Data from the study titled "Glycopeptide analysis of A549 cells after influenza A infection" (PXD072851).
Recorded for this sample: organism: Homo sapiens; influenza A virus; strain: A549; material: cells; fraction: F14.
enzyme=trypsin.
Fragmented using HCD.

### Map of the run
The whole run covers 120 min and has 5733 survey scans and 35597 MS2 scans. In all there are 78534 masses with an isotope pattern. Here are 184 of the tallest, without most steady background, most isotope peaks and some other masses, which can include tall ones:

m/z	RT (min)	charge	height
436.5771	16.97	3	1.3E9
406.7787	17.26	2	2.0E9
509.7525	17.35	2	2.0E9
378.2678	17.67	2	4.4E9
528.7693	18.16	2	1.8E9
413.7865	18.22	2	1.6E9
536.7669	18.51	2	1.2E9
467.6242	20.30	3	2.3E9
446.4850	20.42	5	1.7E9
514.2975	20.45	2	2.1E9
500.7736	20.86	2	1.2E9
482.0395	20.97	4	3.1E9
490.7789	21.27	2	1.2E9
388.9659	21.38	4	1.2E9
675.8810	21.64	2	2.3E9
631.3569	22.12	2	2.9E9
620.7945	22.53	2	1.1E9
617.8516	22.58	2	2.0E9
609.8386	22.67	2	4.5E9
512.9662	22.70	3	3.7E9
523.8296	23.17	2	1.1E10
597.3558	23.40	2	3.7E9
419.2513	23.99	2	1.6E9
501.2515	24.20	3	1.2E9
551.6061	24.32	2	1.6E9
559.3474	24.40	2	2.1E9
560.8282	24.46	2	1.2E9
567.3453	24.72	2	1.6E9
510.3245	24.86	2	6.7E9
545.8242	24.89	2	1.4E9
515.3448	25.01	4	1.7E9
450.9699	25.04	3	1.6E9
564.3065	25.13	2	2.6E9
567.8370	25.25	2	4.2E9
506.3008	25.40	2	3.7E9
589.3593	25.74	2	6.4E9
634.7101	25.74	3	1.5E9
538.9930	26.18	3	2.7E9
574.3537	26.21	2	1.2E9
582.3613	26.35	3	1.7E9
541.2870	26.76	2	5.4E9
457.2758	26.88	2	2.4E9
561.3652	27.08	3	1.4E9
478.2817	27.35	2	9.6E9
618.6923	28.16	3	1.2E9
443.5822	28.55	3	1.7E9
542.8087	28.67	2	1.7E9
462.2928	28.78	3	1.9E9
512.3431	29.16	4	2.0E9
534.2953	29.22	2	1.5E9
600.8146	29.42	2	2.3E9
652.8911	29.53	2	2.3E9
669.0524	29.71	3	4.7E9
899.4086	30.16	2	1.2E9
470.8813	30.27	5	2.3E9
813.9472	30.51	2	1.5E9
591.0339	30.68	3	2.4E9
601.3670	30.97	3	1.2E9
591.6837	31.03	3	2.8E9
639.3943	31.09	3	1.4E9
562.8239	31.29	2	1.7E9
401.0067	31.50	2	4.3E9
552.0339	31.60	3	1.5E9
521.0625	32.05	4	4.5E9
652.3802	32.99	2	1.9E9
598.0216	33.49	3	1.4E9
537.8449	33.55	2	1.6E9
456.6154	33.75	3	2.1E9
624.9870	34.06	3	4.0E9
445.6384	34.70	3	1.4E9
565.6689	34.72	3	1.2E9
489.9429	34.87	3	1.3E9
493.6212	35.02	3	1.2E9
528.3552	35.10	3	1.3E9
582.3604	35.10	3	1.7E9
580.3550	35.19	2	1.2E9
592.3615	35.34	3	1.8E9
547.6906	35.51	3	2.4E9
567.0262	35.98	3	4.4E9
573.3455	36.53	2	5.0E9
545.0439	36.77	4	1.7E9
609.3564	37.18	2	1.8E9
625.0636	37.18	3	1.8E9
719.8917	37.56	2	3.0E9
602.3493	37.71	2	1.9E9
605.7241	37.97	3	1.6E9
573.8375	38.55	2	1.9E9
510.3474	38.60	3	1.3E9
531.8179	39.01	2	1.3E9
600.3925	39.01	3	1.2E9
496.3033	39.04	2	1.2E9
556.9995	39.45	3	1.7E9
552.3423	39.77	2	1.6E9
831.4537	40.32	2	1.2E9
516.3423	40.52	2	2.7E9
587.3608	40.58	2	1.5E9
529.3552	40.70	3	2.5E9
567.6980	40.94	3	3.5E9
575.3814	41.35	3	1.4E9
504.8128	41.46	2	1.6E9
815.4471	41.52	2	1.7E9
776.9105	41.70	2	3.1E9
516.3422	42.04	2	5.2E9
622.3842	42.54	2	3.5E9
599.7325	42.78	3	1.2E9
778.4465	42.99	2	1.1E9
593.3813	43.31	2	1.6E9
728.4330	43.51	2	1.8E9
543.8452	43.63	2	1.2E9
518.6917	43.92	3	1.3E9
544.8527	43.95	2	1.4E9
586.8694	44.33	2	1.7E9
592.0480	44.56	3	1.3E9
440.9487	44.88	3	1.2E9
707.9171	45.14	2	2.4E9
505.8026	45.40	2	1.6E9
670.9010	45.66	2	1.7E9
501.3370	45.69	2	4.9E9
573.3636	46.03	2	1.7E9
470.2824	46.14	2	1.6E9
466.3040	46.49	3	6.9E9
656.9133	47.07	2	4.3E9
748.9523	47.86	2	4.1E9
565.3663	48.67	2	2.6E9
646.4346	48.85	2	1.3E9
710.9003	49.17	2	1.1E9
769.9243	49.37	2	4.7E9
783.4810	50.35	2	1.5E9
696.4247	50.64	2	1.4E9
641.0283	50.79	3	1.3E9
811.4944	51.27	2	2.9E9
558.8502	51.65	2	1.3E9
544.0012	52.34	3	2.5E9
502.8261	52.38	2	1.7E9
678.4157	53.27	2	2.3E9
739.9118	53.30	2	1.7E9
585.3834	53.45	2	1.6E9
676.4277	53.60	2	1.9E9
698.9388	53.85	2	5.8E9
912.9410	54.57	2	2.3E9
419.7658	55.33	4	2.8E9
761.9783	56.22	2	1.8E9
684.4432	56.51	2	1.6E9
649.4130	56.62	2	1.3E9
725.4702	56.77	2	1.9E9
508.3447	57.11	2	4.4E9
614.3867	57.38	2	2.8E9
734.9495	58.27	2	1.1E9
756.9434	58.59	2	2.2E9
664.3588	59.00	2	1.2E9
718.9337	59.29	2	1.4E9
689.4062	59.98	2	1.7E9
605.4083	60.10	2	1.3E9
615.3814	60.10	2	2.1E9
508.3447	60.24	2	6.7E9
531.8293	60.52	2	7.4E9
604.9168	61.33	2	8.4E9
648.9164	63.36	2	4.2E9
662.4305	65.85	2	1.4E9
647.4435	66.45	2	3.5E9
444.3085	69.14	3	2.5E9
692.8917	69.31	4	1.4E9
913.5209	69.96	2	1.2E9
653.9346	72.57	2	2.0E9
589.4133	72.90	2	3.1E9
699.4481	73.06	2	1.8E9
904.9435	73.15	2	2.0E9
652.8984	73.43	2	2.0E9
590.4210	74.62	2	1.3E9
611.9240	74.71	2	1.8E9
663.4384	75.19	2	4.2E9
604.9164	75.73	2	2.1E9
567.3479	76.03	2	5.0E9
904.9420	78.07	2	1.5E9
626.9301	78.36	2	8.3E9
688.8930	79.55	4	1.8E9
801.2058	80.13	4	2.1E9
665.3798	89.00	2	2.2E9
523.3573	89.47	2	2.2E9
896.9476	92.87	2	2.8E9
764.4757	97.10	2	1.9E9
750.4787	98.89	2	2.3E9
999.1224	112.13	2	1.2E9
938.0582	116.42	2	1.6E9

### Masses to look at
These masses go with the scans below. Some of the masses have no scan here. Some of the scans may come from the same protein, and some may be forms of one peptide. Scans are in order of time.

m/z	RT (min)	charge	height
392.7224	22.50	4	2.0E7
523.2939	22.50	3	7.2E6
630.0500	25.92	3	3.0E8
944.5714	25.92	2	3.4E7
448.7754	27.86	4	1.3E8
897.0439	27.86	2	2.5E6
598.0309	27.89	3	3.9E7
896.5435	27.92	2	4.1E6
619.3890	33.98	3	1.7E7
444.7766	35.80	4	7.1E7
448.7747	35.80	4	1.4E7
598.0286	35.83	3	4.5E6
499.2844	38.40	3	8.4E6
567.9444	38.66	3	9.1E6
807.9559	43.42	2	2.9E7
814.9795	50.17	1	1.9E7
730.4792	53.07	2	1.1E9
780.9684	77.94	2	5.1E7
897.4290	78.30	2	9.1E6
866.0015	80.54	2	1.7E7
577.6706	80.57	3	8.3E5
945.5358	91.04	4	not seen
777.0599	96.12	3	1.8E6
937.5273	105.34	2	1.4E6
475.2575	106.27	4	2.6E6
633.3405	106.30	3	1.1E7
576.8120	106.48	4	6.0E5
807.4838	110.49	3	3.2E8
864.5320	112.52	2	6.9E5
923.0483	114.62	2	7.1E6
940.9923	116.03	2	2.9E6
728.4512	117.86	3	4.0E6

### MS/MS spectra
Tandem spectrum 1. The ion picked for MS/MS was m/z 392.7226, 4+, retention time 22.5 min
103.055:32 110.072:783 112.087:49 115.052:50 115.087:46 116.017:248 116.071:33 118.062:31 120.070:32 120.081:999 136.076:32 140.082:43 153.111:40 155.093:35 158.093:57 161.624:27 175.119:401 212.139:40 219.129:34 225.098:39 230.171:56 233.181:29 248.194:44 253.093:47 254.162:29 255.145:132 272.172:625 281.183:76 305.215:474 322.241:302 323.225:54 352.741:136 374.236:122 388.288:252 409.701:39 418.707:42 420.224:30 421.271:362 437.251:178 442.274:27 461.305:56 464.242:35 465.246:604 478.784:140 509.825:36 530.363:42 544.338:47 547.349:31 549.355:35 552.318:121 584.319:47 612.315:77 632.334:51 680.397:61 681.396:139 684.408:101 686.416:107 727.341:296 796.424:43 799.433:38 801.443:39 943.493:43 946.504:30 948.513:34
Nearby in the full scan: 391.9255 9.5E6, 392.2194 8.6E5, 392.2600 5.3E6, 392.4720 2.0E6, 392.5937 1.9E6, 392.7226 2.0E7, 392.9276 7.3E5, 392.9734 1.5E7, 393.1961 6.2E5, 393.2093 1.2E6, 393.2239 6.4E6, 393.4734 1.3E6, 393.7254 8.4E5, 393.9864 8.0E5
Proposed peptide: (+304.21)-C(+57.02)FDHK(+304.21)PR (99%)
Peak labels: immonium H (110.072) | immonium R-NH3 (112.087) | immonium F (120.081) | y1-NH3 (158.093) | y1 (175.119) | int DH-CO (225.098) | int DH (253.093) | y2-H2O (254.162) | y2-NH3 (255.145) | y2 (272.172) | y4³⁺ (281.183) | intact tag (305.215) | y3²⁺ (352.741) | y4²⁺ (421.271) | a1 (437.251) | b1 (465.246) | y5²⁺ (478.784) | int K(+304.21)P (530.363) | y6²⁺ (552.318) | a2 (584.319) | b2 (612.315) | b3 (727.341)

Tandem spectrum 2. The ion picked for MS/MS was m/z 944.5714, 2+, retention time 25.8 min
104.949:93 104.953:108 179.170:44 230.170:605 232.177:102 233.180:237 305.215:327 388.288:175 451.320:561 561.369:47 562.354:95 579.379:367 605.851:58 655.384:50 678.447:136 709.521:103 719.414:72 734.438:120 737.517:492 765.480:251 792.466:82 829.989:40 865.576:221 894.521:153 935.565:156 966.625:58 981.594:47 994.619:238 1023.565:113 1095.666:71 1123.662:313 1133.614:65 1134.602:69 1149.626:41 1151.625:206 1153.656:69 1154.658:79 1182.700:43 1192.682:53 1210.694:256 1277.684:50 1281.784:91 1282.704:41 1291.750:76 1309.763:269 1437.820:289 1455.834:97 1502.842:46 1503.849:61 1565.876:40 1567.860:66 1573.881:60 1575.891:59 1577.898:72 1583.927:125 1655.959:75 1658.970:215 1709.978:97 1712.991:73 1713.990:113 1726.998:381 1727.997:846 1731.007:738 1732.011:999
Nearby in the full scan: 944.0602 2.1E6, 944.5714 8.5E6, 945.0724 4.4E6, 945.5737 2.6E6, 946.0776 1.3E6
Proposed peptide: (+304.21)-K(+304.21)QEESVQK(+304.21) (99%)
Peak labels: intact tag (305.215) | y1 (451.320) | y2-H2O (561.369) | y2-NH3 (562.354) | y2 (579.379) | b5²⁺ (605.851) | b6²⁺ (655.384) | y3 (678.447) | a1 (709.521) | b7²⁺ (719.414) | b1 (737.517) | y4 (765.480) | b2 (865.576) | y5 (894.521) | parent-H2O²⁺ (935.565) | a3 (966.625) | b3 (994.619) | y6 (1023.565) | a4 (1095.666) | b4 (1123.662) | y7-H2O (1133.614) | y7-NH3 (1134.602) | y7 (1151.625) | a5 (1182.700) | b5-H2O (1192.682) | b5 (1210.694) | b6-H2O (1291.750) | b6 (1309.763) | b7 (1437.820)

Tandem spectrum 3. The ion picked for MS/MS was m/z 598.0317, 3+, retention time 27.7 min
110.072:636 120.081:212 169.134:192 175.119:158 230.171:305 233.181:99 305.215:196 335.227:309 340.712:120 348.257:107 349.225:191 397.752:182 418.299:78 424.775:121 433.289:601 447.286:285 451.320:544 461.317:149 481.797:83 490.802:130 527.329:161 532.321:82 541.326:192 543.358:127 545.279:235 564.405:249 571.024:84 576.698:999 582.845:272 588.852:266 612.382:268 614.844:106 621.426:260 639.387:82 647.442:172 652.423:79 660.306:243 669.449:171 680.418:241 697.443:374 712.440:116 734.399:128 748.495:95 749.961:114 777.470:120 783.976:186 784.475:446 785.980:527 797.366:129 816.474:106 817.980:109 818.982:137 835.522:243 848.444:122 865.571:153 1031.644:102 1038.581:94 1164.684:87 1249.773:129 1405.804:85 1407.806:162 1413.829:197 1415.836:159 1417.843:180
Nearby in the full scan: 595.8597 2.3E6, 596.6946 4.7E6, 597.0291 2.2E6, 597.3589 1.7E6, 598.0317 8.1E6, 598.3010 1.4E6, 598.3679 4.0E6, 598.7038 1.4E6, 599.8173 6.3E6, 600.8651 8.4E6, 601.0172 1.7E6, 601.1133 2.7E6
Proposed peptide: (+304.21)-RVHPVSTM(+15.99)IK(+304.21) (99%)
Peak labels: immonium H (110.072) | intact tag (305.215) | b3-NH3²⁺ (340.712) | b3²⁺ (349.225) | b4²⁺ (397.752) | b5²⁺ (447.286) | y1 (451.320) | b1 (461.317) | b6-H2O²⁺ (481.797) | b6²⁺ (490.802) | b7-H2O²⁺ (532.321) | b7²⁺ (541.326) | b2-NH3 (543.358) | y2 (564.405) | parent-CH4SO³⁺ (576.698) | b8²⁺ (614.844) | y3-CH4SO (647.442) | a3 (669.449) | b3-NH3 (680.418) | b3 (697.443) | y4-CH4SO (748.495) | b4-NH3 (777.470) | y5-CH4SO (835.522) | y7-CH4SO (1031.644) | b8-CH4SO (1164.684)

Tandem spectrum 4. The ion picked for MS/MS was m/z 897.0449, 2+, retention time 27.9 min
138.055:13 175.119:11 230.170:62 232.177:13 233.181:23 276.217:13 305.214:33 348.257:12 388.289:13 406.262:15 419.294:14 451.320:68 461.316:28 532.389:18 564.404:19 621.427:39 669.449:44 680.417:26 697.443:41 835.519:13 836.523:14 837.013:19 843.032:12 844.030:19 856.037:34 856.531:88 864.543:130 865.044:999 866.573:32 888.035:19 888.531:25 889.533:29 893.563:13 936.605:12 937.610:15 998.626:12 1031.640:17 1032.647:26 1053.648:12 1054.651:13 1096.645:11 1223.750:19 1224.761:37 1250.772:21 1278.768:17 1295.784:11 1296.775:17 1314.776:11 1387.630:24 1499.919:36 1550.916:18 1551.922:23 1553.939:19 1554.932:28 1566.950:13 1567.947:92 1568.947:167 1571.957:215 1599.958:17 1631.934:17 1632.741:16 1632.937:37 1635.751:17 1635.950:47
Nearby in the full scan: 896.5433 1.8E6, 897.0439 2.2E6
Proposed peptide: (+304.21)-RVHPVSTM(+15.99)IK(+304.21) isolated at M+1 (70%)
Peak labels: intact tag (305.214) | y1 (451.320) | b1 (461.316) | a2 (532.389) | y2 (564.404) | a3 (669.449) | b3-NH3 (680.417) | b3 (697.443) | y5-CH4SO (835.519) | y5-CH4SO isotope (836.523) | parent-CH4SO²⁺ (864.543) | parent-CH4SO²⁺ isotope (865.044) | parent-NH3²⁺ (888.035) | parent-NH3²⁺ isotope (888.531) | b5 (893.563) | y7-CH4SO (1031.640) | y7-CH4SO isotope (1032.647)

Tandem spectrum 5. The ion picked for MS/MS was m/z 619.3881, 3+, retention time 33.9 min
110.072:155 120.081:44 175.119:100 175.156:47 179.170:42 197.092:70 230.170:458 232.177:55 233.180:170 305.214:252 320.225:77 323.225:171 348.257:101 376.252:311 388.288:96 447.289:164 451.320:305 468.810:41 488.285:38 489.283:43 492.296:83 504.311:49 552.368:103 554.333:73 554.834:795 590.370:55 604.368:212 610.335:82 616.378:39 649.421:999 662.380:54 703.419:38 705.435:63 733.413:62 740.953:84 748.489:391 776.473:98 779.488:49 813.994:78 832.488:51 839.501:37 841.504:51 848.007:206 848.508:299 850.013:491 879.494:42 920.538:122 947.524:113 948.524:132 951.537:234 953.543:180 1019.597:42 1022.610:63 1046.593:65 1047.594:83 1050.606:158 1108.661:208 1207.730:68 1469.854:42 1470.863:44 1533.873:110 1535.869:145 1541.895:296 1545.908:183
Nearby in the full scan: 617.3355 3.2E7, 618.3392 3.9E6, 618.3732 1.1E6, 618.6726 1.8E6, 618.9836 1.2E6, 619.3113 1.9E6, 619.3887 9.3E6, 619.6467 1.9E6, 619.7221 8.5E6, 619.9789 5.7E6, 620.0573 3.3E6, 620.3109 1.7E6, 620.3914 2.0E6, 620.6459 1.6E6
Proposed peptide: (+304.21)-AAGK(+304.21)GDVPTK(+304.21) (99%)
Peak labels: intact tag (305.214) | a1 (348.257) | b1 (376.252) | b2 (447.289) | y1 (451.320) | b4²⁺ (468.810) | b3 (504.311) | y2 (552.368) | b6²⁺ (554.834) | b7²⁺ (604.368) | y3 (649.421) | int GK(+304.21)GD (662.380) | b9²⁺ (703.419) | y8²⁺ (705.435) | y9²⁺ (740.953) | y4 (748.489) | y6 (920.538) | b6 (1108.661) | b7 (1207.730)

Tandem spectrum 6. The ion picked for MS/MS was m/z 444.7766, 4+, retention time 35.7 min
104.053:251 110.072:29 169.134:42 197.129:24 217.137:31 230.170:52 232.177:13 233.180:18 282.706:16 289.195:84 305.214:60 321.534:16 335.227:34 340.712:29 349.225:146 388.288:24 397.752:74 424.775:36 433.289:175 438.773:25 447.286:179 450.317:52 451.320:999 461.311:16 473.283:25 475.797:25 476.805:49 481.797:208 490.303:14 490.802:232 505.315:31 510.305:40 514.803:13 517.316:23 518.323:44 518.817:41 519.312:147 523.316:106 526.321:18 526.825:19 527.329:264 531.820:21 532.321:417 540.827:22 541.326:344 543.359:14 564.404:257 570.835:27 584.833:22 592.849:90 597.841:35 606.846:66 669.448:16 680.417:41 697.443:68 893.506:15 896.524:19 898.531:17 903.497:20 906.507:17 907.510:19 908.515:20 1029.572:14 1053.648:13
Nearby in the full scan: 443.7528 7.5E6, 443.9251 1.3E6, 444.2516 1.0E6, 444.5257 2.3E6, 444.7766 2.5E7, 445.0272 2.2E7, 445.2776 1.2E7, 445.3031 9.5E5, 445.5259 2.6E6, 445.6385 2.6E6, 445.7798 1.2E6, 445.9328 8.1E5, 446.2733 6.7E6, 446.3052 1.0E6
Against scan 3, the neutral mass is about 16.00 Da lighter. The peaks in common include scan 3's b3, b3²⁺, b4²⁺, b5²⁺, b6²⁺, b7²⁺, y1 and y2. Moved by the same mass, divided by the ion's charge: scan 3's b8²⁺ to 606.846.
Proposed peptide: (+304.21)-RVHPVSTMIK(+304.21) (99%)
Peak labels: immonium M (104.053) | immonium H (110.072) | int PV-CO (169.134) | int PV (197.129) | y2²⁺ (282.706) | intact tag (305.214) | b3-NH3²⁺ (340.712) | b3²⁺ (349.225) | b4²⁺ (397.752) | b5-NH3²⁺ (438.773) | b5²⁺ (447.286) | y1 (451.320) | b1 (461.311) | b6-H2O²⁺ (481.797) | b6²⁺ (490.802) | b7-H2O²⁺ (532.321) | b7²⁺ (541.326) | b2-NH3 (543.359) | y2 (564.404) | b8-H2O²⁺ (597.841) | b8²⁺ (606.846) | a3 (669.448) | b3-NH3 (680.417) | b3 (697.443)

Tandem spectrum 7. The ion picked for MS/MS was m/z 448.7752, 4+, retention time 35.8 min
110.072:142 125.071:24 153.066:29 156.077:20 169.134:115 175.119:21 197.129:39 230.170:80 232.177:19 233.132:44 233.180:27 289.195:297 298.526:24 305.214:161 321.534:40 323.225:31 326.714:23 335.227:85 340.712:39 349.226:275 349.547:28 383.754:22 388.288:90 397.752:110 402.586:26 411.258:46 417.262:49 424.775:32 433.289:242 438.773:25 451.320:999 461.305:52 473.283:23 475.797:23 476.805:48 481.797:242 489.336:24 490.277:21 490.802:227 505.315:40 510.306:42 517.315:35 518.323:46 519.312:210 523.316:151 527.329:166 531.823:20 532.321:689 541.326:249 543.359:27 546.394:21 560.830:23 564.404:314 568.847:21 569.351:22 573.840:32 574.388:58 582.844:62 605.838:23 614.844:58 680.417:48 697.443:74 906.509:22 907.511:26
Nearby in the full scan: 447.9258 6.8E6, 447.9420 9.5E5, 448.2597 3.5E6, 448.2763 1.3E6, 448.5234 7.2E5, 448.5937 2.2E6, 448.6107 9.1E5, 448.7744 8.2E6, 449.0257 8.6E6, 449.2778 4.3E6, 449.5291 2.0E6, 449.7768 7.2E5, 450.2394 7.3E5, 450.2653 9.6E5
The same neutral mass as scan 3, in a different charge state, but 8 min later. Shared peaks include scan 3's b3, b3²⁺, b4²⁺, b6²⁺, b7²⁺, b8²⁺, y1 and y2.
Proposed peptide: (+304.21)-RVHPVSTM(+15.99)IK(+304.21) (99%)
Peak labels: immonium H (110.072) | int PV-CO (169.134) | int PV (197.129) | b5³⁺ (298.526) | intact tag (305.214) | b3-NH3²⁺ (340.712) | b3²⁺ (349.226) | b4²⁺ (397.752) | b5-NH3²⁺ (438.773) | y1 (451.320) | b6-H2O²⁺ (481.797) | b6²⁺ (490.802) | b7-H2O²⁺ (532.321) | b7²⁺ (541.326) | b2-NH3 (543.359) | y2-H2O (546.394) | y2 (564.404) | b8-H2O²⁺ (605.838) | b8²⁺ (614.844) | b3-NH3 (680.417) | b3 (697.443)

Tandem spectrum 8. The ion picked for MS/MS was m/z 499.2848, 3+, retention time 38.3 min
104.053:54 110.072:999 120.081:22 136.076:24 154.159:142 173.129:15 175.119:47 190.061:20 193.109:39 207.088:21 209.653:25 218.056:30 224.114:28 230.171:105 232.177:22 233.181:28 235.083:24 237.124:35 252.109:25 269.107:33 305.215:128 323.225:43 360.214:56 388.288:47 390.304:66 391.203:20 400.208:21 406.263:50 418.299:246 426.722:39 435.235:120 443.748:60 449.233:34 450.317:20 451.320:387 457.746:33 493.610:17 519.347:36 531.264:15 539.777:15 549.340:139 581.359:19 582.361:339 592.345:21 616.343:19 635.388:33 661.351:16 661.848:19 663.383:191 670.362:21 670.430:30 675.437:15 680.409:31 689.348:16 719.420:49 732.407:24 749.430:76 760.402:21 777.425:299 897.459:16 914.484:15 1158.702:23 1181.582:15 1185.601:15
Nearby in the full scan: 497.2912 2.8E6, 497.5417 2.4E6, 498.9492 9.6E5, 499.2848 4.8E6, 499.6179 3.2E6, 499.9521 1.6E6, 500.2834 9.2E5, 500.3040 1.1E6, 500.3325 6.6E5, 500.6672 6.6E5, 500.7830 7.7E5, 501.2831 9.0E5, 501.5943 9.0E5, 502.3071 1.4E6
Proposed peptide: (+304.21)-LMNNHMK(+304.21) (99%)
Peak labels: immonium M (104.053) | immonium H (110.072) | int NH-CO (224.114) | int NH (252.109) | int HM (269.107) | intact tag (305.215) | y3²⁺ (360.214) | a1 (390.304) | b1 (418.299) | b5-NH3²⁺ (449.233) | y1 (451.320) | b5²⁺ (457.746) | parent-NH3³⁺ (493.610) | y6-NH3²⁺ (531.264) | y6²⁺ (539.777) | b2 (549.340) | y2 (582.361) | a3 (635.388) | b3 (663.383) | y3 (719.420) | a4 (749.430) | b4-NH3 (760.402) | b4 (777.425) | b5-NH3 (897.459) | b5 (914.484)

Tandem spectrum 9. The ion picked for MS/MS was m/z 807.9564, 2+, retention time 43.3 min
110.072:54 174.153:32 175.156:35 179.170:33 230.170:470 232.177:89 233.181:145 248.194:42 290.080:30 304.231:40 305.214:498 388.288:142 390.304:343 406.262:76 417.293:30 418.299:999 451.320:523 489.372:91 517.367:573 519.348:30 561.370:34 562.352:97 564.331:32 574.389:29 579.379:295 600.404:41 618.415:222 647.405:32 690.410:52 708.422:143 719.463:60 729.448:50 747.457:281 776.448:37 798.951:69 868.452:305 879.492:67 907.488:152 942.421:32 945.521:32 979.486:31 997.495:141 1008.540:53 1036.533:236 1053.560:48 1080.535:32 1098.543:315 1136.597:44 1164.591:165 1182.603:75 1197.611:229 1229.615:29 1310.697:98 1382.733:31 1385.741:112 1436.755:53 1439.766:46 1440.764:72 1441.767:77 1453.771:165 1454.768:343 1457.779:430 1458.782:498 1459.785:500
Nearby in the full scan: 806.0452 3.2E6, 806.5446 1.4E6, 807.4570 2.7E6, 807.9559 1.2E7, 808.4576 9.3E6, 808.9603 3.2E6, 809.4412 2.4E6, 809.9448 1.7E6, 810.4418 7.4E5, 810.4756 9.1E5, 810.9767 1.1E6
Proposed peptide: (+304.21)-LVTEC(+57.02)EQK(+304.21) (99%)
Peak labels: int EC(+57.02) (290.080) | intact tag (305.214) | a1 (390.304) | b1 (418.299) | y1 (451.320) | a2 (489.372) | b2 (517.367) | y2-H2O (561.370) | y2-NH3 (562.352) | y2 (579.379) | b3-H2O (600.404) | b3 (618.415) | y3-H2O (690.410) | y3 (708.422) | a4 (719.463) | b4-H2O (729.448) | b4 (747.457) | parent-H2O²⁺ (798.951) | y4 (868.452) | a5 (879.492) | b5 (907.488) | y5-H2O (979.486) | y5 (997.495) | a6 (1008.540) | b6 (1036.533) | y6-H2O (1080.535) | y6 (1098.543) | a7 (1136.597) | b7 (1164.591) | y7 (1197.611)

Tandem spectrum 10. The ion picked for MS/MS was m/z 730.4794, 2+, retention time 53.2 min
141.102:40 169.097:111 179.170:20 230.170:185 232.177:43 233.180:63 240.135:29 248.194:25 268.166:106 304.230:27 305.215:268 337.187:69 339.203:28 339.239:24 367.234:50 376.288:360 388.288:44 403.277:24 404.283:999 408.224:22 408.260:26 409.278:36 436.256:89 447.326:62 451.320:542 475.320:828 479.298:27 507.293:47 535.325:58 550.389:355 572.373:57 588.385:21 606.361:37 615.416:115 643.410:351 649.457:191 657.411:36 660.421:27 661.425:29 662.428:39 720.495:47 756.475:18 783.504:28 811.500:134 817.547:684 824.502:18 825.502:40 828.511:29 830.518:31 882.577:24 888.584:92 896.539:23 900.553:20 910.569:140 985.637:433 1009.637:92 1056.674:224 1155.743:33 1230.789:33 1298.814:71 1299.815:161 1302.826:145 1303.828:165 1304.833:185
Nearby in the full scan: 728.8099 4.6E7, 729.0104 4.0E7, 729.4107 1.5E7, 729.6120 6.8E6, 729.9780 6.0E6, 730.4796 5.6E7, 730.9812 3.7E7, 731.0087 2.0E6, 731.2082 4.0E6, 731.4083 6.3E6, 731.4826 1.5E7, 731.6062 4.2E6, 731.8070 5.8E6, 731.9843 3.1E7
Proposed peptide: (+304.21)-VAPAPAVVK(+304.21) (99%)
Peak labels: int AP-CO (141.102) | int AP (169.097) | int APA (240.135) | int PAV (268.166) | intact tag (305.215) | int APAP (337.187) | int APAV (339.203) | int PAVV (367.234) | a1 (376.288) | b1 (404.283) | y5²⁺ (409.278) | int PAPAV (436.256) | a2 (447.326) | y1 (451.320) | b2 (475.320) | int PAPAVV (535.325) | y2 (550.389) | b3 (572.373) | a4 (615.416) | b4 (643.410) | y3 (649.457) | y4 (720.495) | a6 (783.504) | b6 (811.500) | y5 (817.547) | a7 (882.577) | y6 (888.584) | b7 (910.569) | y7 (985.637) | b8 (1009.637) | y8 (1056.674)

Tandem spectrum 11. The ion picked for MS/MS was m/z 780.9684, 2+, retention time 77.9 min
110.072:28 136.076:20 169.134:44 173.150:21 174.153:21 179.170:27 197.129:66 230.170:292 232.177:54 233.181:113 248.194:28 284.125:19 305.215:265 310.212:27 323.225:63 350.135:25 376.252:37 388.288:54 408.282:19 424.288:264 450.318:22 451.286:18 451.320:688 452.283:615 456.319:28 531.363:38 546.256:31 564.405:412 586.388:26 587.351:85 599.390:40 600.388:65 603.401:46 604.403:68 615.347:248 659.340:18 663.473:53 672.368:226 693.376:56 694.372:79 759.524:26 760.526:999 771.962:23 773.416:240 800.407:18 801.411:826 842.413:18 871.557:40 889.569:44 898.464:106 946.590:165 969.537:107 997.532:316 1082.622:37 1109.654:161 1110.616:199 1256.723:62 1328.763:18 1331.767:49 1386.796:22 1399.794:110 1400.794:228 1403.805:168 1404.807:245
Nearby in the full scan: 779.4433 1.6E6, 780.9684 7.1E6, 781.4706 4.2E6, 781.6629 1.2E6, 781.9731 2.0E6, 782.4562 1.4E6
Proposed peptide: (+304.21)-FYGEPVIK(+304.21) (99%)
Peak labels: immonium Y (136.076) | int PV-CO (169.134) | int PV (197.129) | int GEP (284.125) | intact tag (305.215) | int PVI (310.212) | int YGE (350.135) | a1 (424.288) | y1 (451.320) | b1 (452.283) | y2 (564.405) | a2 (587.351) | b2 (615.347) | y3 (663.473) | b3 (672.368) | y4 (760.526) | parent-H2O²⁺ (771.962) | a4 (773.416) | b4 (801.411) | y5-H2O (871.557) | y5 (889.569) | b5 (898.464) | y6 (946.590) | a6 (969.537) | b6 (997.532) | a7 (1082.622) | y7 (1109.654) | b7 (1110.616)

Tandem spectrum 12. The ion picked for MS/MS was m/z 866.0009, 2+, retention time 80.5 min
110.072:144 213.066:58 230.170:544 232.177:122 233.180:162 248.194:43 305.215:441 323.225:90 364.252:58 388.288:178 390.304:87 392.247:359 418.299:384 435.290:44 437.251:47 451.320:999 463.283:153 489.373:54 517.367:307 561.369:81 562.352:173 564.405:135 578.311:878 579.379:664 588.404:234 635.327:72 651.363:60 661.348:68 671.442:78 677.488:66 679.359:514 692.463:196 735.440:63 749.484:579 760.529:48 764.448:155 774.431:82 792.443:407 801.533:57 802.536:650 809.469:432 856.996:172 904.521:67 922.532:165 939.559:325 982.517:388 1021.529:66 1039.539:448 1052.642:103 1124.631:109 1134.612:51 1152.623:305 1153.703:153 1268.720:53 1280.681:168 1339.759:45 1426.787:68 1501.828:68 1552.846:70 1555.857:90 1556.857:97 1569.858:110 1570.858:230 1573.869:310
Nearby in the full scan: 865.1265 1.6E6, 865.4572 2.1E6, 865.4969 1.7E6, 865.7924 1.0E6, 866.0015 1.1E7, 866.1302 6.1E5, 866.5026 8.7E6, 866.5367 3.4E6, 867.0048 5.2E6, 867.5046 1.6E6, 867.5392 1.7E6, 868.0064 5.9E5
Proposed peptide: (+304.21)-SADTLW(+3.99)GIQK(+304.21) (90%)
Peak labels: intact tag (305.215) | a1 (364.252) | b1 (392.247) | a2 (435.290) | y1 (451.320) | b2 (463.283) | y2-H2O (561.369) | y2-NH3 (562.352) | b3 (578.311) | y2 (579.379) | a4 (651.363) | b4-H2O (661.348) | b4 (679.359) | y3 (692.463) | y4 (749.484) | a5 (764.448) | b5-H2O (774.431) | b5 (792.443) | parent-H2O²⁺ (856.996) | y5-NH3 (922.532) | y5 (939.559) | b6 (982.517) | b7-H2O (1021.529) | b7 (1039.539) | y6 (1052.642) | a8 (1124.631) | b8-H2O (1134.612) | b8 (1152.623) | y8 (1268.720) | b9 (1280.681) | y9 (1339.759)

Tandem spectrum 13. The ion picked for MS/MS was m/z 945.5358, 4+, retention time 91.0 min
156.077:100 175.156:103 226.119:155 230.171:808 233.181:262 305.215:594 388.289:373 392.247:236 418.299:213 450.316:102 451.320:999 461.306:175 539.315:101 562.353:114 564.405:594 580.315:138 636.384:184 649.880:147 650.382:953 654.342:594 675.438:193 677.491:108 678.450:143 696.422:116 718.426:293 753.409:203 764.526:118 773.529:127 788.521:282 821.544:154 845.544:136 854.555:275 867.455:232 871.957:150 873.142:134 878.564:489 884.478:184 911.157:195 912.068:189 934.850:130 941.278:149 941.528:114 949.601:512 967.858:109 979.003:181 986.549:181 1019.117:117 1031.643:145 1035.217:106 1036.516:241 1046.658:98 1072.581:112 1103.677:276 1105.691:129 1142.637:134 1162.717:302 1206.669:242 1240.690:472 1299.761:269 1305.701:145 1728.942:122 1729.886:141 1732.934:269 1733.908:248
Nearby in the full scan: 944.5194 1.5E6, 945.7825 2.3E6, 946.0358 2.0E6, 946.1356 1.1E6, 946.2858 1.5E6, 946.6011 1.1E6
Proposed peptide: (+304.21)-SFDVNK(+304.21)PGC(+57.02)EVDDLK(+304.21)GGVAGGSILK(+304.21) (99%)
Peak labels: intact tag (305.215) | b1 (392.247) | y1 (451.320) | b2 (539.315) | y2 (564.405) | b6²⁺ (650.382) | b3 (654.342) | y3 (677.491) | b4 (753.409) | y4 (764.526) | y5 (821.544) | y12-H2O²⁺ (845.544) | y12²⁺ (854.555) | b5 (867.455) | b10²⁺ (871.957) | b15³⁺ (873.142) | y6 (878.564) | b17³⁺ (911.157) | y13²⁺ (912.068) | parent-NH3⁴⁺ (941.278) | parent-NH3⁴⁺ isotope (941.528) | y7 (949.601) | b19³⁺ (967.858) | b12²⁺ (979.003) | y15²⁺ (1019.117) | y8-NH3 (1031.643) | b13²⁺ (1036.516) | b23³⁺ (1072.581) | y9 (1105.691) | y10 (1162.717) | y19²⁺ (1240.690) | b6 (1299.761)

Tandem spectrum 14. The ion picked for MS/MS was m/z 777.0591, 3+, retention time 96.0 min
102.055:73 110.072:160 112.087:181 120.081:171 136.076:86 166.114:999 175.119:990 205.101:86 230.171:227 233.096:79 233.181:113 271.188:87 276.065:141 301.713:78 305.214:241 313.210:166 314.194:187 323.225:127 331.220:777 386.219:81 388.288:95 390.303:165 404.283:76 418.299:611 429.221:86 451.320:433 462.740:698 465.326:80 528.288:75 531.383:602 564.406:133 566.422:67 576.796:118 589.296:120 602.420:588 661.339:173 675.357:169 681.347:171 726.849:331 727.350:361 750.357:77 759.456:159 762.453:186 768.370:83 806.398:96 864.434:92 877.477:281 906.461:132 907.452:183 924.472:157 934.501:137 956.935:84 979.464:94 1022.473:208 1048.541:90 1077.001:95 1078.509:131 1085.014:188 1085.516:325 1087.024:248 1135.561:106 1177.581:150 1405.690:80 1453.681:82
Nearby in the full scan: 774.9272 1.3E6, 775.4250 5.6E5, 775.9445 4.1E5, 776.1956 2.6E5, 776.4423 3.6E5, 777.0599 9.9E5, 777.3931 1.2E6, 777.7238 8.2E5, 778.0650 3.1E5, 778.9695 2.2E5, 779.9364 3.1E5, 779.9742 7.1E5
Proposed peptide: (+304.21)-LLAC(+57.02)DGNEIDTMFVDRR (99%)
Peak labels: immonium E (102.055) | immonium R-NH3 (112.087) | immonium F (120.081) | y2²⁺ (166.114) | y1 (175.119) | int TM-CO (205.101) | int TM (233.096) | int C(+57.02)D (276.065) | intact tag (305.214) | y2-H2O (313.210) | y2-NH3 (314.194) | y2 (331.220) | a1 (390.303) | b1 (418.299) | y3-NH3 (429.221) | y7²⁺ (462.740) | y4-NH3 (528.288) | b2 (531.383) | y9²⁺ (576.796) | b3 (602.420) | y5-NH3 (675.357) | y12²⁺ (726.849) | y12²⁺ isotope (727.350) | b4 (762.453) | y6-NH3 (806.398) | b5 (877.477) | y7-H2O (906.461) | y7-NH3 (907.452) | y7 (924.472) | b6 (934.501) | y8-NH3 (1022.473) | b7 (1048.541) | y9-NH3 (1135.561) | b8 (1177.581) | b10 (1405.690)

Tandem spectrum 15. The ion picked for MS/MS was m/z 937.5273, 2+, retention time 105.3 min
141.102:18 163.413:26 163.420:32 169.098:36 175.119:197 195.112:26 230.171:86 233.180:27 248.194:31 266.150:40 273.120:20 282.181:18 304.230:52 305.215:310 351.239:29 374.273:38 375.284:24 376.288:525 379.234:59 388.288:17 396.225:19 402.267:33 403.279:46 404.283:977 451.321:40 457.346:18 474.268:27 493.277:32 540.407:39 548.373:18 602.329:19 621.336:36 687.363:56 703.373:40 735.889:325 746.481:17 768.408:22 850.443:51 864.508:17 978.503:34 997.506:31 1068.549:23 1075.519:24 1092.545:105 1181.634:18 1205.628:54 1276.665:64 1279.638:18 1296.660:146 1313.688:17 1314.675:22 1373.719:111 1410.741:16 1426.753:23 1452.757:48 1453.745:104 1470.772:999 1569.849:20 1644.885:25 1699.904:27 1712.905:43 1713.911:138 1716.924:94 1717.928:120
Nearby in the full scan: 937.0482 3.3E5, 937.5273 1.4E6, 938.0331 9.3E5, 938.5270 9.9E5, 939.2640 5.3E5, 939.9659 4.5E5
Proposed peptide: (+304.21)-VPPAINQFTQALDR (99%)
Peak labels: int PA-CO (141.102) | int PA (169.098) | y1 (175.119) | int PP (195.112) | int PPA (266.150) | y2-NH3 (273.120) | int PAI (282.181) | intact tag (305.215) | a1 (376.288) | int PPAI (379.234) | int PAIN (396.225) | b1 (404.283) | y4 (474.268) | int PPAIN (493.277) | y5 (602.329) | int PPAINQ (621.336) | y12²⁺ (687.363) | y6 (703.373) | y13²⁺ (735.889) | y7 (850.443) | y8 (978.503) | y9-NH3 (1075.519) | y9 (1092.545) | y10 (1205.628) | y11 (1276.665) | y12 (1373.719) | y13-H2O (1452.757) | y13-NH3 (1453.745) | y13 (1470.772)

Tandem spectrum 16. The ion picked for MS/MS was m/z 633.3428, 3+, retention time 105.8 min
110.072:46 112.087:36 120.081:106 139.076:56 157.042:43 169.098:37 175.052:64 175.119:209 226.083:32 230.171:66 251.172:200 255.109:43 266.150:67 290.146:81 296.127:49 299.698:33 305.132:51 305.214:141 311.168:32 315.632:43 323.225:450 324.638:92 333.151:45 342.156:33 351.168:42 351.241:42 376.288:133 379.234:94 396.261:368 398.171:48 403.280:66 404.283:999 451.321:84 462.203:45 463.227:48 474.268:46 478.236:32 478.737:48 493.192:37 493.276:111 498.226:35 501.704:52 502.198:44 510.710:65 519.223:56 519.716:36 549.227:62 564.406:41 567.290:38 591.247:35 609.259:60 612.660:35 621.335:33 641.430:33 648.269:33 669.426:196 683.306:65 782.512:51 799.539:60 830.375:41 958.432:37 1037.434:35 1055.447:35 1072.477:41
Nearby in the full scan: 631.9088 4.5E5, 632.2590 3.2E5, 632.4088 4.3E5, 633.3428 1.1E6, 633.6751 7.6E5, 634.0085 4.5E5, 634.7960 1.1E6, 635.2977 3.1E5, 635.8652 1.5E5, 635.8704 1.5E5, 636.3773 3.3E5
Proposed peptide: (+304.21)-VPPAINQFTQALDR and an aluminium ion in place of three protons (+23.958 Da), position not fixed by the fragments (40%)
Peak labels: immonium R-NH3 (112.087) | immonium F (120.081) | y1 (175.119) | int PPA (266.150) | y5-NH3²⁺ (305.132) | intact tag (305.214) | a1 (376.288) | int PPAI (379.234) | b1 (404.283) | int PPAIN (493.276) | y4 (498.226) | y5-NH3 (609.259) | int PPAINQ (621.335) | a4 (641.430) | b4 (669.426) | b5 (782.512)

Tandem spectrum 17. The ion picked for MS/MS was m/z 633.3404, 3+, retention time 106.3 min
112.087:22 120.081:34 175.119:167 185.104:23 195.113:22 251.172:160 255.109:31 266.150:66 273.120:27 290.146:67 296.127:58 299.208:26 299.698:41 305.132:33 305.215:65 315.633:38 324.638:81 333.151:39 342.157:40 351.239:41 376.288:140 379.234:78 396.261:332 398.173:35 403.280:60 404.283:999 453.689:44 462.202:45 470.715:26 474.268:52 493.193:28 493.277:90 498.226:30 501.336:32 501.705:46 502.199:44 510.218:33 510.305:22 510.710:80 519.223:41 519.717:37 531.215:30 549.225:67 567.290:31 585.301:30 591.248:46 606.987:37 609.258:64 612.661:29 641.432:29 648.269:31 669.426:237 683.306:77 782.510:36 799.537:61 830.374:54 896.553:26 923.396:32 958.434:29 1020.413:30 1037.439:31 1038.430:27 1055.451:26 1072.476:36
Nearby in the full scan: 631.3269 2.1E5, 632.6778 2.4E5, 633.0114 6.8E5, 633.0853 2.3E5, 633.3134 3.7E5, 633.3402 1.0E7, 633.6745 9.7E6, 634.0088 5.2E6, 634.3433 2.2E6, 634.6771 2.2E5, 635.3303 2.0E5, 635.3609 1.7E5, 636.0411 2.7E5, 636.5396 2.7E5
Relative to scan 15, the neutral mass is about 23.96 Da heavier. Recurring here: scan 15's b1 and y1. Shifted by that mass: that scan's y4 to 498.226.
Proposed peptide: (+304.21)-VPPAINQFTQALDR, carrying an aluminium ion in place of three protons (+23.958 Da) at an undetermined site (90%)
Peak labels: immonium R-NH3 (112.087) | immonium F (120.081) | y1 (175.119) | int PP (195.113) | int PPA (266.150) | y5-NH3²⁺ (305.132) | intact tag (305.215) | a1 (376.288) | int PPAI (379.234) | b1 (404.283) | int PPAIN (493.277) | y4 (498.226) | b2 (501.336) | y5-NH3 (609.258) | a4 (641.432) | b4 (669.426) | b5 (782.510) | b6 (896.553)

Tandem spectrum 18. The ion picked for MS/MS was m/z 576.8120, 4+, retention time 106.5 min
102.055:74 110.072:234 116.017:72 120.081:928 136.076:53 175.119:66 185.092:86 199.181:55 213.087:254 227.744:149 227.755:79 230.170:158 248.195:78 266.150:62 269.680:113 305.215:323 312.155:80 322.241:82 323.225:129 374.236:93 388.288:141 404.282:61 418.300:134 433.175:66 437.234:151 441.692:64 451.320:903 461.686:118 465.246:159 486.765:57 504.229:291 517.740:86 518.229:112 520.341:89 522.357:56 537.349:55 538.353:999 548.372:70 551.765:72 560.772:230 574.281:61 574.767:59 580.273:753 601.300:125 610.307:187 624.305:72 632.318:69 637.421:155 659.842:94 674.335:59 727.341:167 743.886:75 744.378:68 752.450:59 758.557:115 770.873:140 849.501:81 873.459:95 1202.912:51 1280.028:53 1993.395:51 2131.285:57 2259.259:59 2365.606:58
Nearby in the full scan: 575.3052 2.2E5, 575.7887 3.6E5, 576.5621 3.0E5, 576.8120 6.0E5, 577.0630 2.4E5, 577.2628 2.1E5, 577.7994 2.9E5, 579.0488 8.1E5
Proposed peptide: no confident match

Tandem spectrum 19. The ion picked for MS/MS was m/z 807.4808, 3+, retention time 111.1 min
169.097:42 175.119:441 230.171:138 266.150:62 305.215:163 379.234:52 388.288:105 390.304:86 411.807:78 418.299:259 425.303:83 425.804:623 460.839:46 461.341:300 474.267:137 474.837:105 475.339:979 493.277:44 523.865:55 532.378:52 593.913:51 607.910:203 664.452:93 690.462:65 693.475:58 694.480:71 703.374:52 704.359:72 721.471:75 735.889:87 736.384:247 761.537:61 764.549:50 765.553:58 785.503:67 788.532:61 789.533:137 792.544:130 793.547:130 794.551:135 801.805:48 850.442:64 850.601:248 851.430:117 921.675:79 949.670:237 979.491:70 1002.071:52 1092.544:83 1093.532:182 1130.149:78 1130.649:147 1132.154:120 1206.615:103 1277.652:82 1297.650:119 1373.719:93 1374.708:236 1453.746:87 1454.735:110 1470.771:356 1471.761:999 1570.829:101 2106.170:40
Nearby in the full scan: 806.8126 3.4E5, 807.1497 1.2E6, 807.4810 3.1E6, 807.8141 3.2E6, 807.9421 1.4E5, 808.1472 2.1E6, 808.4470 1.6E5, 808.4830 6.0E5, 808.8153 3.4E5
Proposed peptide: (+304.21)-LK(+304.21)VPPAINQFTQ(+0.98)ALDR (90%); or (+304.21)-LK(+304.21)VPPAINQ(+0.98)FTQALDR (5%)
Localization is not certain.
Peak labels, taking the likeliest candidate: int PA (169.097) | y1 (175.119) | int PPA (266.150) | intact tag (305.215) | int PPAI (379.234) | a1 (390.304) | b1 (418.299) | b2²⁺ (425.804) | y4 (474.267) | b3²⁺ (475.339) | int PPAIN (493.277) | b4²⁺ (523.865) | int K(+304.21)V (532.378) | b6²⁺ (607.910) | b7²⁺ (664.452) | y6 (704.359) | b8²⁺ (721.471) | y13²⁺ (736.384) | b9²⁺ (785.503) | parent-NH3³⁺ (801.805) | b2 (850.601) | y7 (851.430) | a3 (921.675) | b3 (949.670) | y8 (979.491) | y15²⁺ (1002.071) | y9 (1093.532) | y10 (1206.615) | y11 (1277.652) | y12 (1374.708) | y13-H2O (1453.746) | y13-NH3 (1454.735) | y13 (1471.761) | y14 (1570.829)

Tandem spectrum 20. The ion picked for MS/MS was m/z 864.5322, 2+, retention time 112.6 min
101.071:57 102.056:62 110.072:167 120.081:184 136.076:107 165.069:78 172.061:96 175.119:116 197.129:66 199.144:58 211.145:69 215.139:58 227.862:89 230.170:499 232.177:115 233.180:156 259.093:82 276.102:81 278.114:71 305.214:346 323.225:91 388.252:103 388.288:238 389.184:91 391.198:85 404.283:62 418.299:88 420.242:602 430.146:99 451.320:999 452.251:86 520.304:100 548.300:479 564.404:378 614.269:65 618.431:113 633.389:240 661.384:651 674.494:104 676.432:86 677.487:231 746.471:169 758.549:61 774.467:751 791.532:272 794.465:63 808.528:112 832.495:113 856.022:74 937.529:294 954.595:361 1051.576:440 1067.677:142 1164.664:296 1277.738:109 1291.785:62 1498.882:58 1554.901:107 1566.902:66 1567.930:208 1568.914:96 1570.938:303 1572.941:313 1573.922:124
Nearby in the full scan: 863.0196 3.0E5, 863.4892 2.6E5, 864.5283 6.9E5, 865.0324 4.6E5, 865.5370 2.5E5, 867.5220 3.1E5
Proposed peptide: (+304.21)-DQLIYNLLK(+304.21) (99%)
Peak labels: immonium Q (101.071) | immonium Y (136.076) | int YN (278.114) | intact tag (305.214) | int IYN (391.198) | b1 (420.242) | y1 (451.320) | a2 (520.304) | b2 (548.300) | y2 (564.404) | a3 (633.389) | b3 (661.384) | y3 (677.487) | a4 (746.471) | b4 (774.467) | y4 (791.532) | parent-NH3²⁺ (856.022) | b5 (937.529) | y5 (954.595) | b6 (1051.576) | y6 (1067.677) | b7 (1164.664) | b8 (1277.738) | y8-NH3 (1291.785)

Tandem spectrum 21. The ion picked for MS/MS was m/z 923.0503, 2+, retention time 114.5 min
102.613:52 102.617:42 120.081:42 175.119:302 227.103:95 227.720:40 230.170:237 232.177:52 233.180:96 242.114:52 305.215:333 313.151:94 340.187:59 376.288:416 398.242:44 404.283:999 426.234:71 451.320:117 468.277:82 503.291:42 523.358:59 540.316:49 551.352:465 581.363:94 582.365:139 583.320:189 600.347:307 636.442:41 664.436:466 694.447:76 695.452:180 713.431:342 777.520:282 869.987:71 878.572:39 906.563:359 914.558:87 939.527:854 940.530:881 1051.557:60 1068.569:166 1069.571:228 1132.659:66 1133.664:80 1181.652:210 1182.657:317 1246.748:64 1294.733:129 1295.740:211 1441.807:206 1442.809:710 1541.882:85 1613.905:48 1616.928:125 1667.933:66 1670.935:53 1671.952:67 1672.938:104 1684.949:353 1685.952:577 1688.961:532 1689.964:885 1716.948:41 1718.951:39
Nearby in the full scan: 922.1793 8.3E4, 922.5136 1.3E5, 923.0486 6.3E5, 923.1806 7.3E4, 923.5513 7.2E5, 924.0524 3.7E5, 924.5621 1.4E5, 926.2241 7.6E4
Proposed peptide: (+304.21)-VFLLEPELPGSALR (90%)
Peak labels: immonium F (120.081) | y1 (175.119) | int EP (227.103) | int PGS (242.114) | intact tag (305.215) | int PGSA (313.151) | int LEP (340.187) | a1 (376.288) | b1 (404.283) | int PGSAL (426.234) | y5 (503.291) | a2 (523.358) | b2 (551.352) | y6-NH3 (583.320) | y6 (600.347) | a3 (636.442) | b3 (664.436) | y7 (713.431) | b4 (777.520) | a5 (878.572) | b5 (906.563) | y9 (939.527) | y9 isotope (940.530) | y10 (1068.569) | b7 (1132.659) | b7 isotope (1133.664) | y11 (1181.652) | y12 (1294.733) | y13 (1441.807)

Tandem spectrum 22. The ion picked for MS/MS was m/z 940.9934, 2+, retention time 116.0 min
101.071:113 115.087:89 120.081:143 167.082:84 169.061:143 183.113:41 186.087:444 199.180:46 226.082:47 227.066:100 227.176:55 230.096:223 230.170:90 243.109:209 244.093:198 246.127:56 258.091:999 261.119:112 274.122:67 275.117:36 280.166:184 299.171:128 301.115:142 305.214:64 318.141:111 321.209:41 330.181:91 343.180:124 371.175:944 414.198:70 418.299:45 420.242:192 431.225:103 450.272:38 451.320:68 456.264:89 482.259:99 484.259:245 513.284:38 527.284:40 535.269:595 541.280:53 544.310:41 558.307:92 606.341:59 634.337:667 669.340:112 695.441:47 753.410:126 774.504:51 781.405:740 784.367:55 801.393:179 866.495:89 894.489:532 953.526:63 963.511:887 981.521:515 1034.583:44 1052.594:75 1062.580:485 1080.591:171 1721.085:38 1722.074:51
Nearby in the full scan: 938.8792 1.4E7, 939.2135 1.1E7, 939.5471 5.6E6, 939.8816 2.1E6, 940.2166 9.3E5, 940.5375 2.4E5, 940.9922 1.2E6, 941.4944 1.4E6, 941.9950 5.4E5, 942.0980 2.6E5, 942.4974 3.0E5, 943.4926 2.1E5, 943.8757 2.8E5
Proposed peptide: (+304.21)-DDVFLSVPC(+57.02)ILGQN (99%)
Peak labels: immonium Q (101.071) | immonium F (120.081) | int GQ (186.087) | int IL-CO (199.180) | int IL (227.176) | int PC(+57.02)-CO (230.096) | y2-H2O (243.109) | y2-NH3 (244.093) | int C(+57.02)I-CO (246.127) | int PC(+57.02) (258.091) | y2 (261.119) | int C(+57.02)I (274.122) | int LGQ (299.171) | y3-NH3 (301.115) | intact tag (305.214) | y3 (318.141) | int PC(+57.02)I (371.175) | y4-NH3 (414.198) | b1 (420.242) | y4 (431.225) | int PC(+57.02)IL (484.259) | y5-NH3 (527.284) | b2 (535.269) | int PC(+57.02)ILG (541.280) | y5 (544.310) | a3 (606.341) | b3 (634.337) | int PC(+57.02)ILGQ (669.340) | a4 (753.410) | b4 (781.405) | y7-NH3 (784.367) | y7 (801.393) | a5 (866.495) | b5 (894.489) | a6 (953.526) | b6-H2O (963.511) | b6 (981.521) | a7 (1052.594) | b7-H2O (1062.580) | b7 (1080.591)

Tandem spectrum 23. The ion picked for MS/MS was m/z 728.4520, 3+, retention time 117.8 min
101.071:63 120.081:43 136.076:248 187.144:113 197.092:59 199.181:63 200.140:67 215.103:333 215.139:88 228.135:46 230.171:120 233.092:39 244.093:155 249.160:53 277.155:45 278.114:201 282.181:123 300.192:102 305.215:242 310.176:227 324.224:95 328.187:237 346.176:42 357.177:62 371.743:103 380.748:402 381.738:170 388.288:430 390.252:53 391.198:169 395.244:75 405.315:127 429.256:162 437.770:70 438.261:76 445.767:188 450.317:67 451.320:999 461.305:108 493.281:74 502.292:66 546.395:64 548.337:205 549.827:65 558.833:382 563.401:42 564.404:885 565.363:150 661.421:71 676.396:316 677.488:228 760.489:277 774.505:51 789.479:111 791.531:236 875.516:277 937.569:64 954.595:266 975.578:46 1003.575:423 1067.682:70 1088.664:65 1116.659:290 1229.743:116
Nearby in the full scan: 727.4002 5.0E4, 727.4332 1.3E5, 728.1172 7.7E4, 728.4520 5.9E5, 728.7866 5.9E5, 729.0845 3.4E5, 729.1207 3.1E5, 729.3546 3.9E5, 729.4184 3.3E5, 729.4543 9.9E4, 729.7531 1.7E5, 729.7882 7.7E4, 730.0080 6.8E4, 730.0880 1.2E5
Against scan 20, this peptide measures about 455.28 Da heavier. Shared peaks include scan 20's y1, y2, y3, y4, y5 and y6. Moved by the same mass: that scan's b1 to 875.516 (b5 here), b2 to 1003.575 (b6 here), b3 to 1116.659 (b7 here), b4 to 1229.743 (b8 here).
Proposed peptide: (+42.01)-ATLK(+304.21)DQLIYNLLK(+304.21) (99%)
Peak labels: immonium Q (101.071) | immonium Y (136.076) | int TL-CO (187.144) | b2-H2O (197.092) | int NL-CO (200.140) | b2 (215.103) | int TL (215.139) | int NL (228.135) | int DQ (244.093) | int IY-CO (249.160) | int IY (277.155) | int YN (278.114) | a3 (300.192) | intact tag (305.215) | b3-H2O (310.176) | b3 (328.187) | int DQL (357.177) | b4-H2O²⁺ (371.743) | b4²⁺ (380.748) | int IYN (391.198) | b5-H2O²⁺ (429.256) | b5²⁺ (438.261) | y1 (451.320) | b6-H2O²⁺ (493.281) | b6²⁺ (502.292) | y2-H2O (546.395) | int K(+304.21)D (548.337) | b7-H2O²⁺ (549.827) | b7²⁺ (558.833) | y2 (564.404) | int LK(+304.21)D (661.421) | int K(+304.21)DQ (676.396) | y3 (677.488) | b4 (760.489) | y4-NH3 (774.505) | int LK(+304.21)DQ (789.479) | y4 (791.531) | b5 (875.516) | y5-NH3 (937.569) | y5 (954.595) | a6 (975.578) | b6 (1003.575) | y6 (1067.682) | a7 (1088.664) | b7 (1116.659) | b8 (1229.743)

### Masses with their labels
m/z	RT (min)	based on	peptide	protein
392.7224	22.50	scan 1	(+304.21)-C(+57.02)FDHK(+304.21)PR	ZC3H7A
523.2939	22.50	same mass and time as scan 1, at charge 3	(+304.21)-C(+57.02)FDHK(+304.21)PR	ZC3H7A
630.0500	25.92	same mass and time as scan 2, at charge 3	(+304.21)-K(+304.21)QEESVQK(+304.21)	ATAD3A (or a close relative)
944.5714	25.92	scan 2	(+304.21)-K(+304.21)QEESVQK(+304.21)	ATAD3A (or a close relative)
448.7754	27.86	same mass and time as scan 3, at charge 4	(+304.21)-RVHPVSTM(+15.99)IK(+304.21)	LDHA
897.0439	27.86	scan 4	(+304.21)-RVHPVSTM(+15.99)IK(+304.21) isolated at M+1 (uncertain)	LDHA, if the peptide is right
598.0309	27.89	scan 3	(+304.21)-RVHPVSTM(+15.99)IK(+304.21)	LDHA
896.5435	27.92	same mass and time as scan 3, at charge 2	(+304.21)-RVHPVSTM(+15.99)IK(+304.21)	LDHA
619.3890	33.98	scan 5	(+304.21)-AAGK(+304.21)GDVPTK(+304.21)	RPL7A
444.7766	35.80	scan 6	(+304.21)-RVHPVSTMIK(+304.21)	LDHA
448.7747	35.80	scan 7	(+304.21)-RVHPVSTM(+15.99)IK(+304.21)	LDHA
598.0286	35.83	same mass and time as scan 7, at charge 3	(+304.21)-RVHPVSTM(+15.99)IK(+304.21)	LDHA
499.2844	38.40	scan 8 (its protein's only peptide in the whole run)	(+304.21)-LMNNHMK(+304.21)	URB1 (rests on one peptide)
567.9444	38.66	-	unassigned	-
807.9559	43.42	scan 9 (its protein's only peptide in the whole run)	(+304.21)-LVTEC(+57.02)EQK(+304.21)	GABPA (rests on one peptide)
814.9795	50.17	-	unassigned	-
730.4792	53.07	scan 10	(+304.21)-VAPAPAVVK(+304.21)	RPL7A
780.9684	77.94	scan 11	(+304.21)-FYGEPVIK(+304.21)	SCCPDH
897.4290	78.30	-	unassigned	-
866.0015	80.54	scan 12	(+304.21)-SADTLW(+3.99)GIQK(+304.21)	LDHA
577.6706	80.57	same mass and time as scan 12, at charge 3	(+304.21)-SADTLW(+3.99)GIQK(+304.21)	LDHA
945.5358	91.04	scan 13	(+304.21)-SFDVNK(+304.21)PGC(+57.02)EVDDLK(+304.21)GGVAGGSILK(+304.21)	EIF2S3B (or a close relative)
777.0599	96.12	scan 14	(+304.21)-LLAC(+57.02)DGNEIDTMFVDRR	ABHD16A
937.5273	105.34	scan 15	(+304.21)-VPPAINQFTQALDR	RPL7A
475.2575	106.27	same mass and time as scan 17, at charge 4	(+304.21)-VPPAINQFTQALDR with an aluminium ion in place of three protons (+23.958 Da) (unlocalised)	RPL7A
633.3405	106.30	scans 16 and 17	(+304.21)-VPPAINQFTQALDR plus an aluminium ion in place of three protons (+23.958 Da), site not determined	RPL7A
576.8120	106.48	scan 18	unassigned	-
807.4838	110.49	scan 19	(+304.21)-LK(+304.21)VPPAINQFTQ(+0.98)ALDR (site uncertain)	RPL7A
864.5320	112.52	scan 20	(+304.21)-DQLIYNLLK(+304.21)	LDHA
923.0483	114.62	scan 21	(+304.21)-VFLLEPELPGSALR	ADPGK
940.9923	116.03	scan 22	(+304.21)-DDVFLSVPC(+57.02)ILGQN	LDHA
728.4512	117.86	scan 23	(+42.01)-ATLK(+304.21)DQLIYNLLK(+304.21)	LDHA

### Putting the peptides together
- Scans 3, 6, 7, 12, 20, 22 and 23: 5 peptides of L-lactate dehydrogenase A chain (LDHA, P00338). These scans cover residues 2-14, 269-278, 285-298 and 319-328 of its 332 residues. Scan 4 may belong here too.
- Scans 5, 10, 15, 17 and 19: 4 peptides of Large ribosomal subunit protein eL8 (RPL7A, P62424). These scans cover residues 12-20, 74-89 and 122-131 of its 266 residues. Scan 16 may belong here too.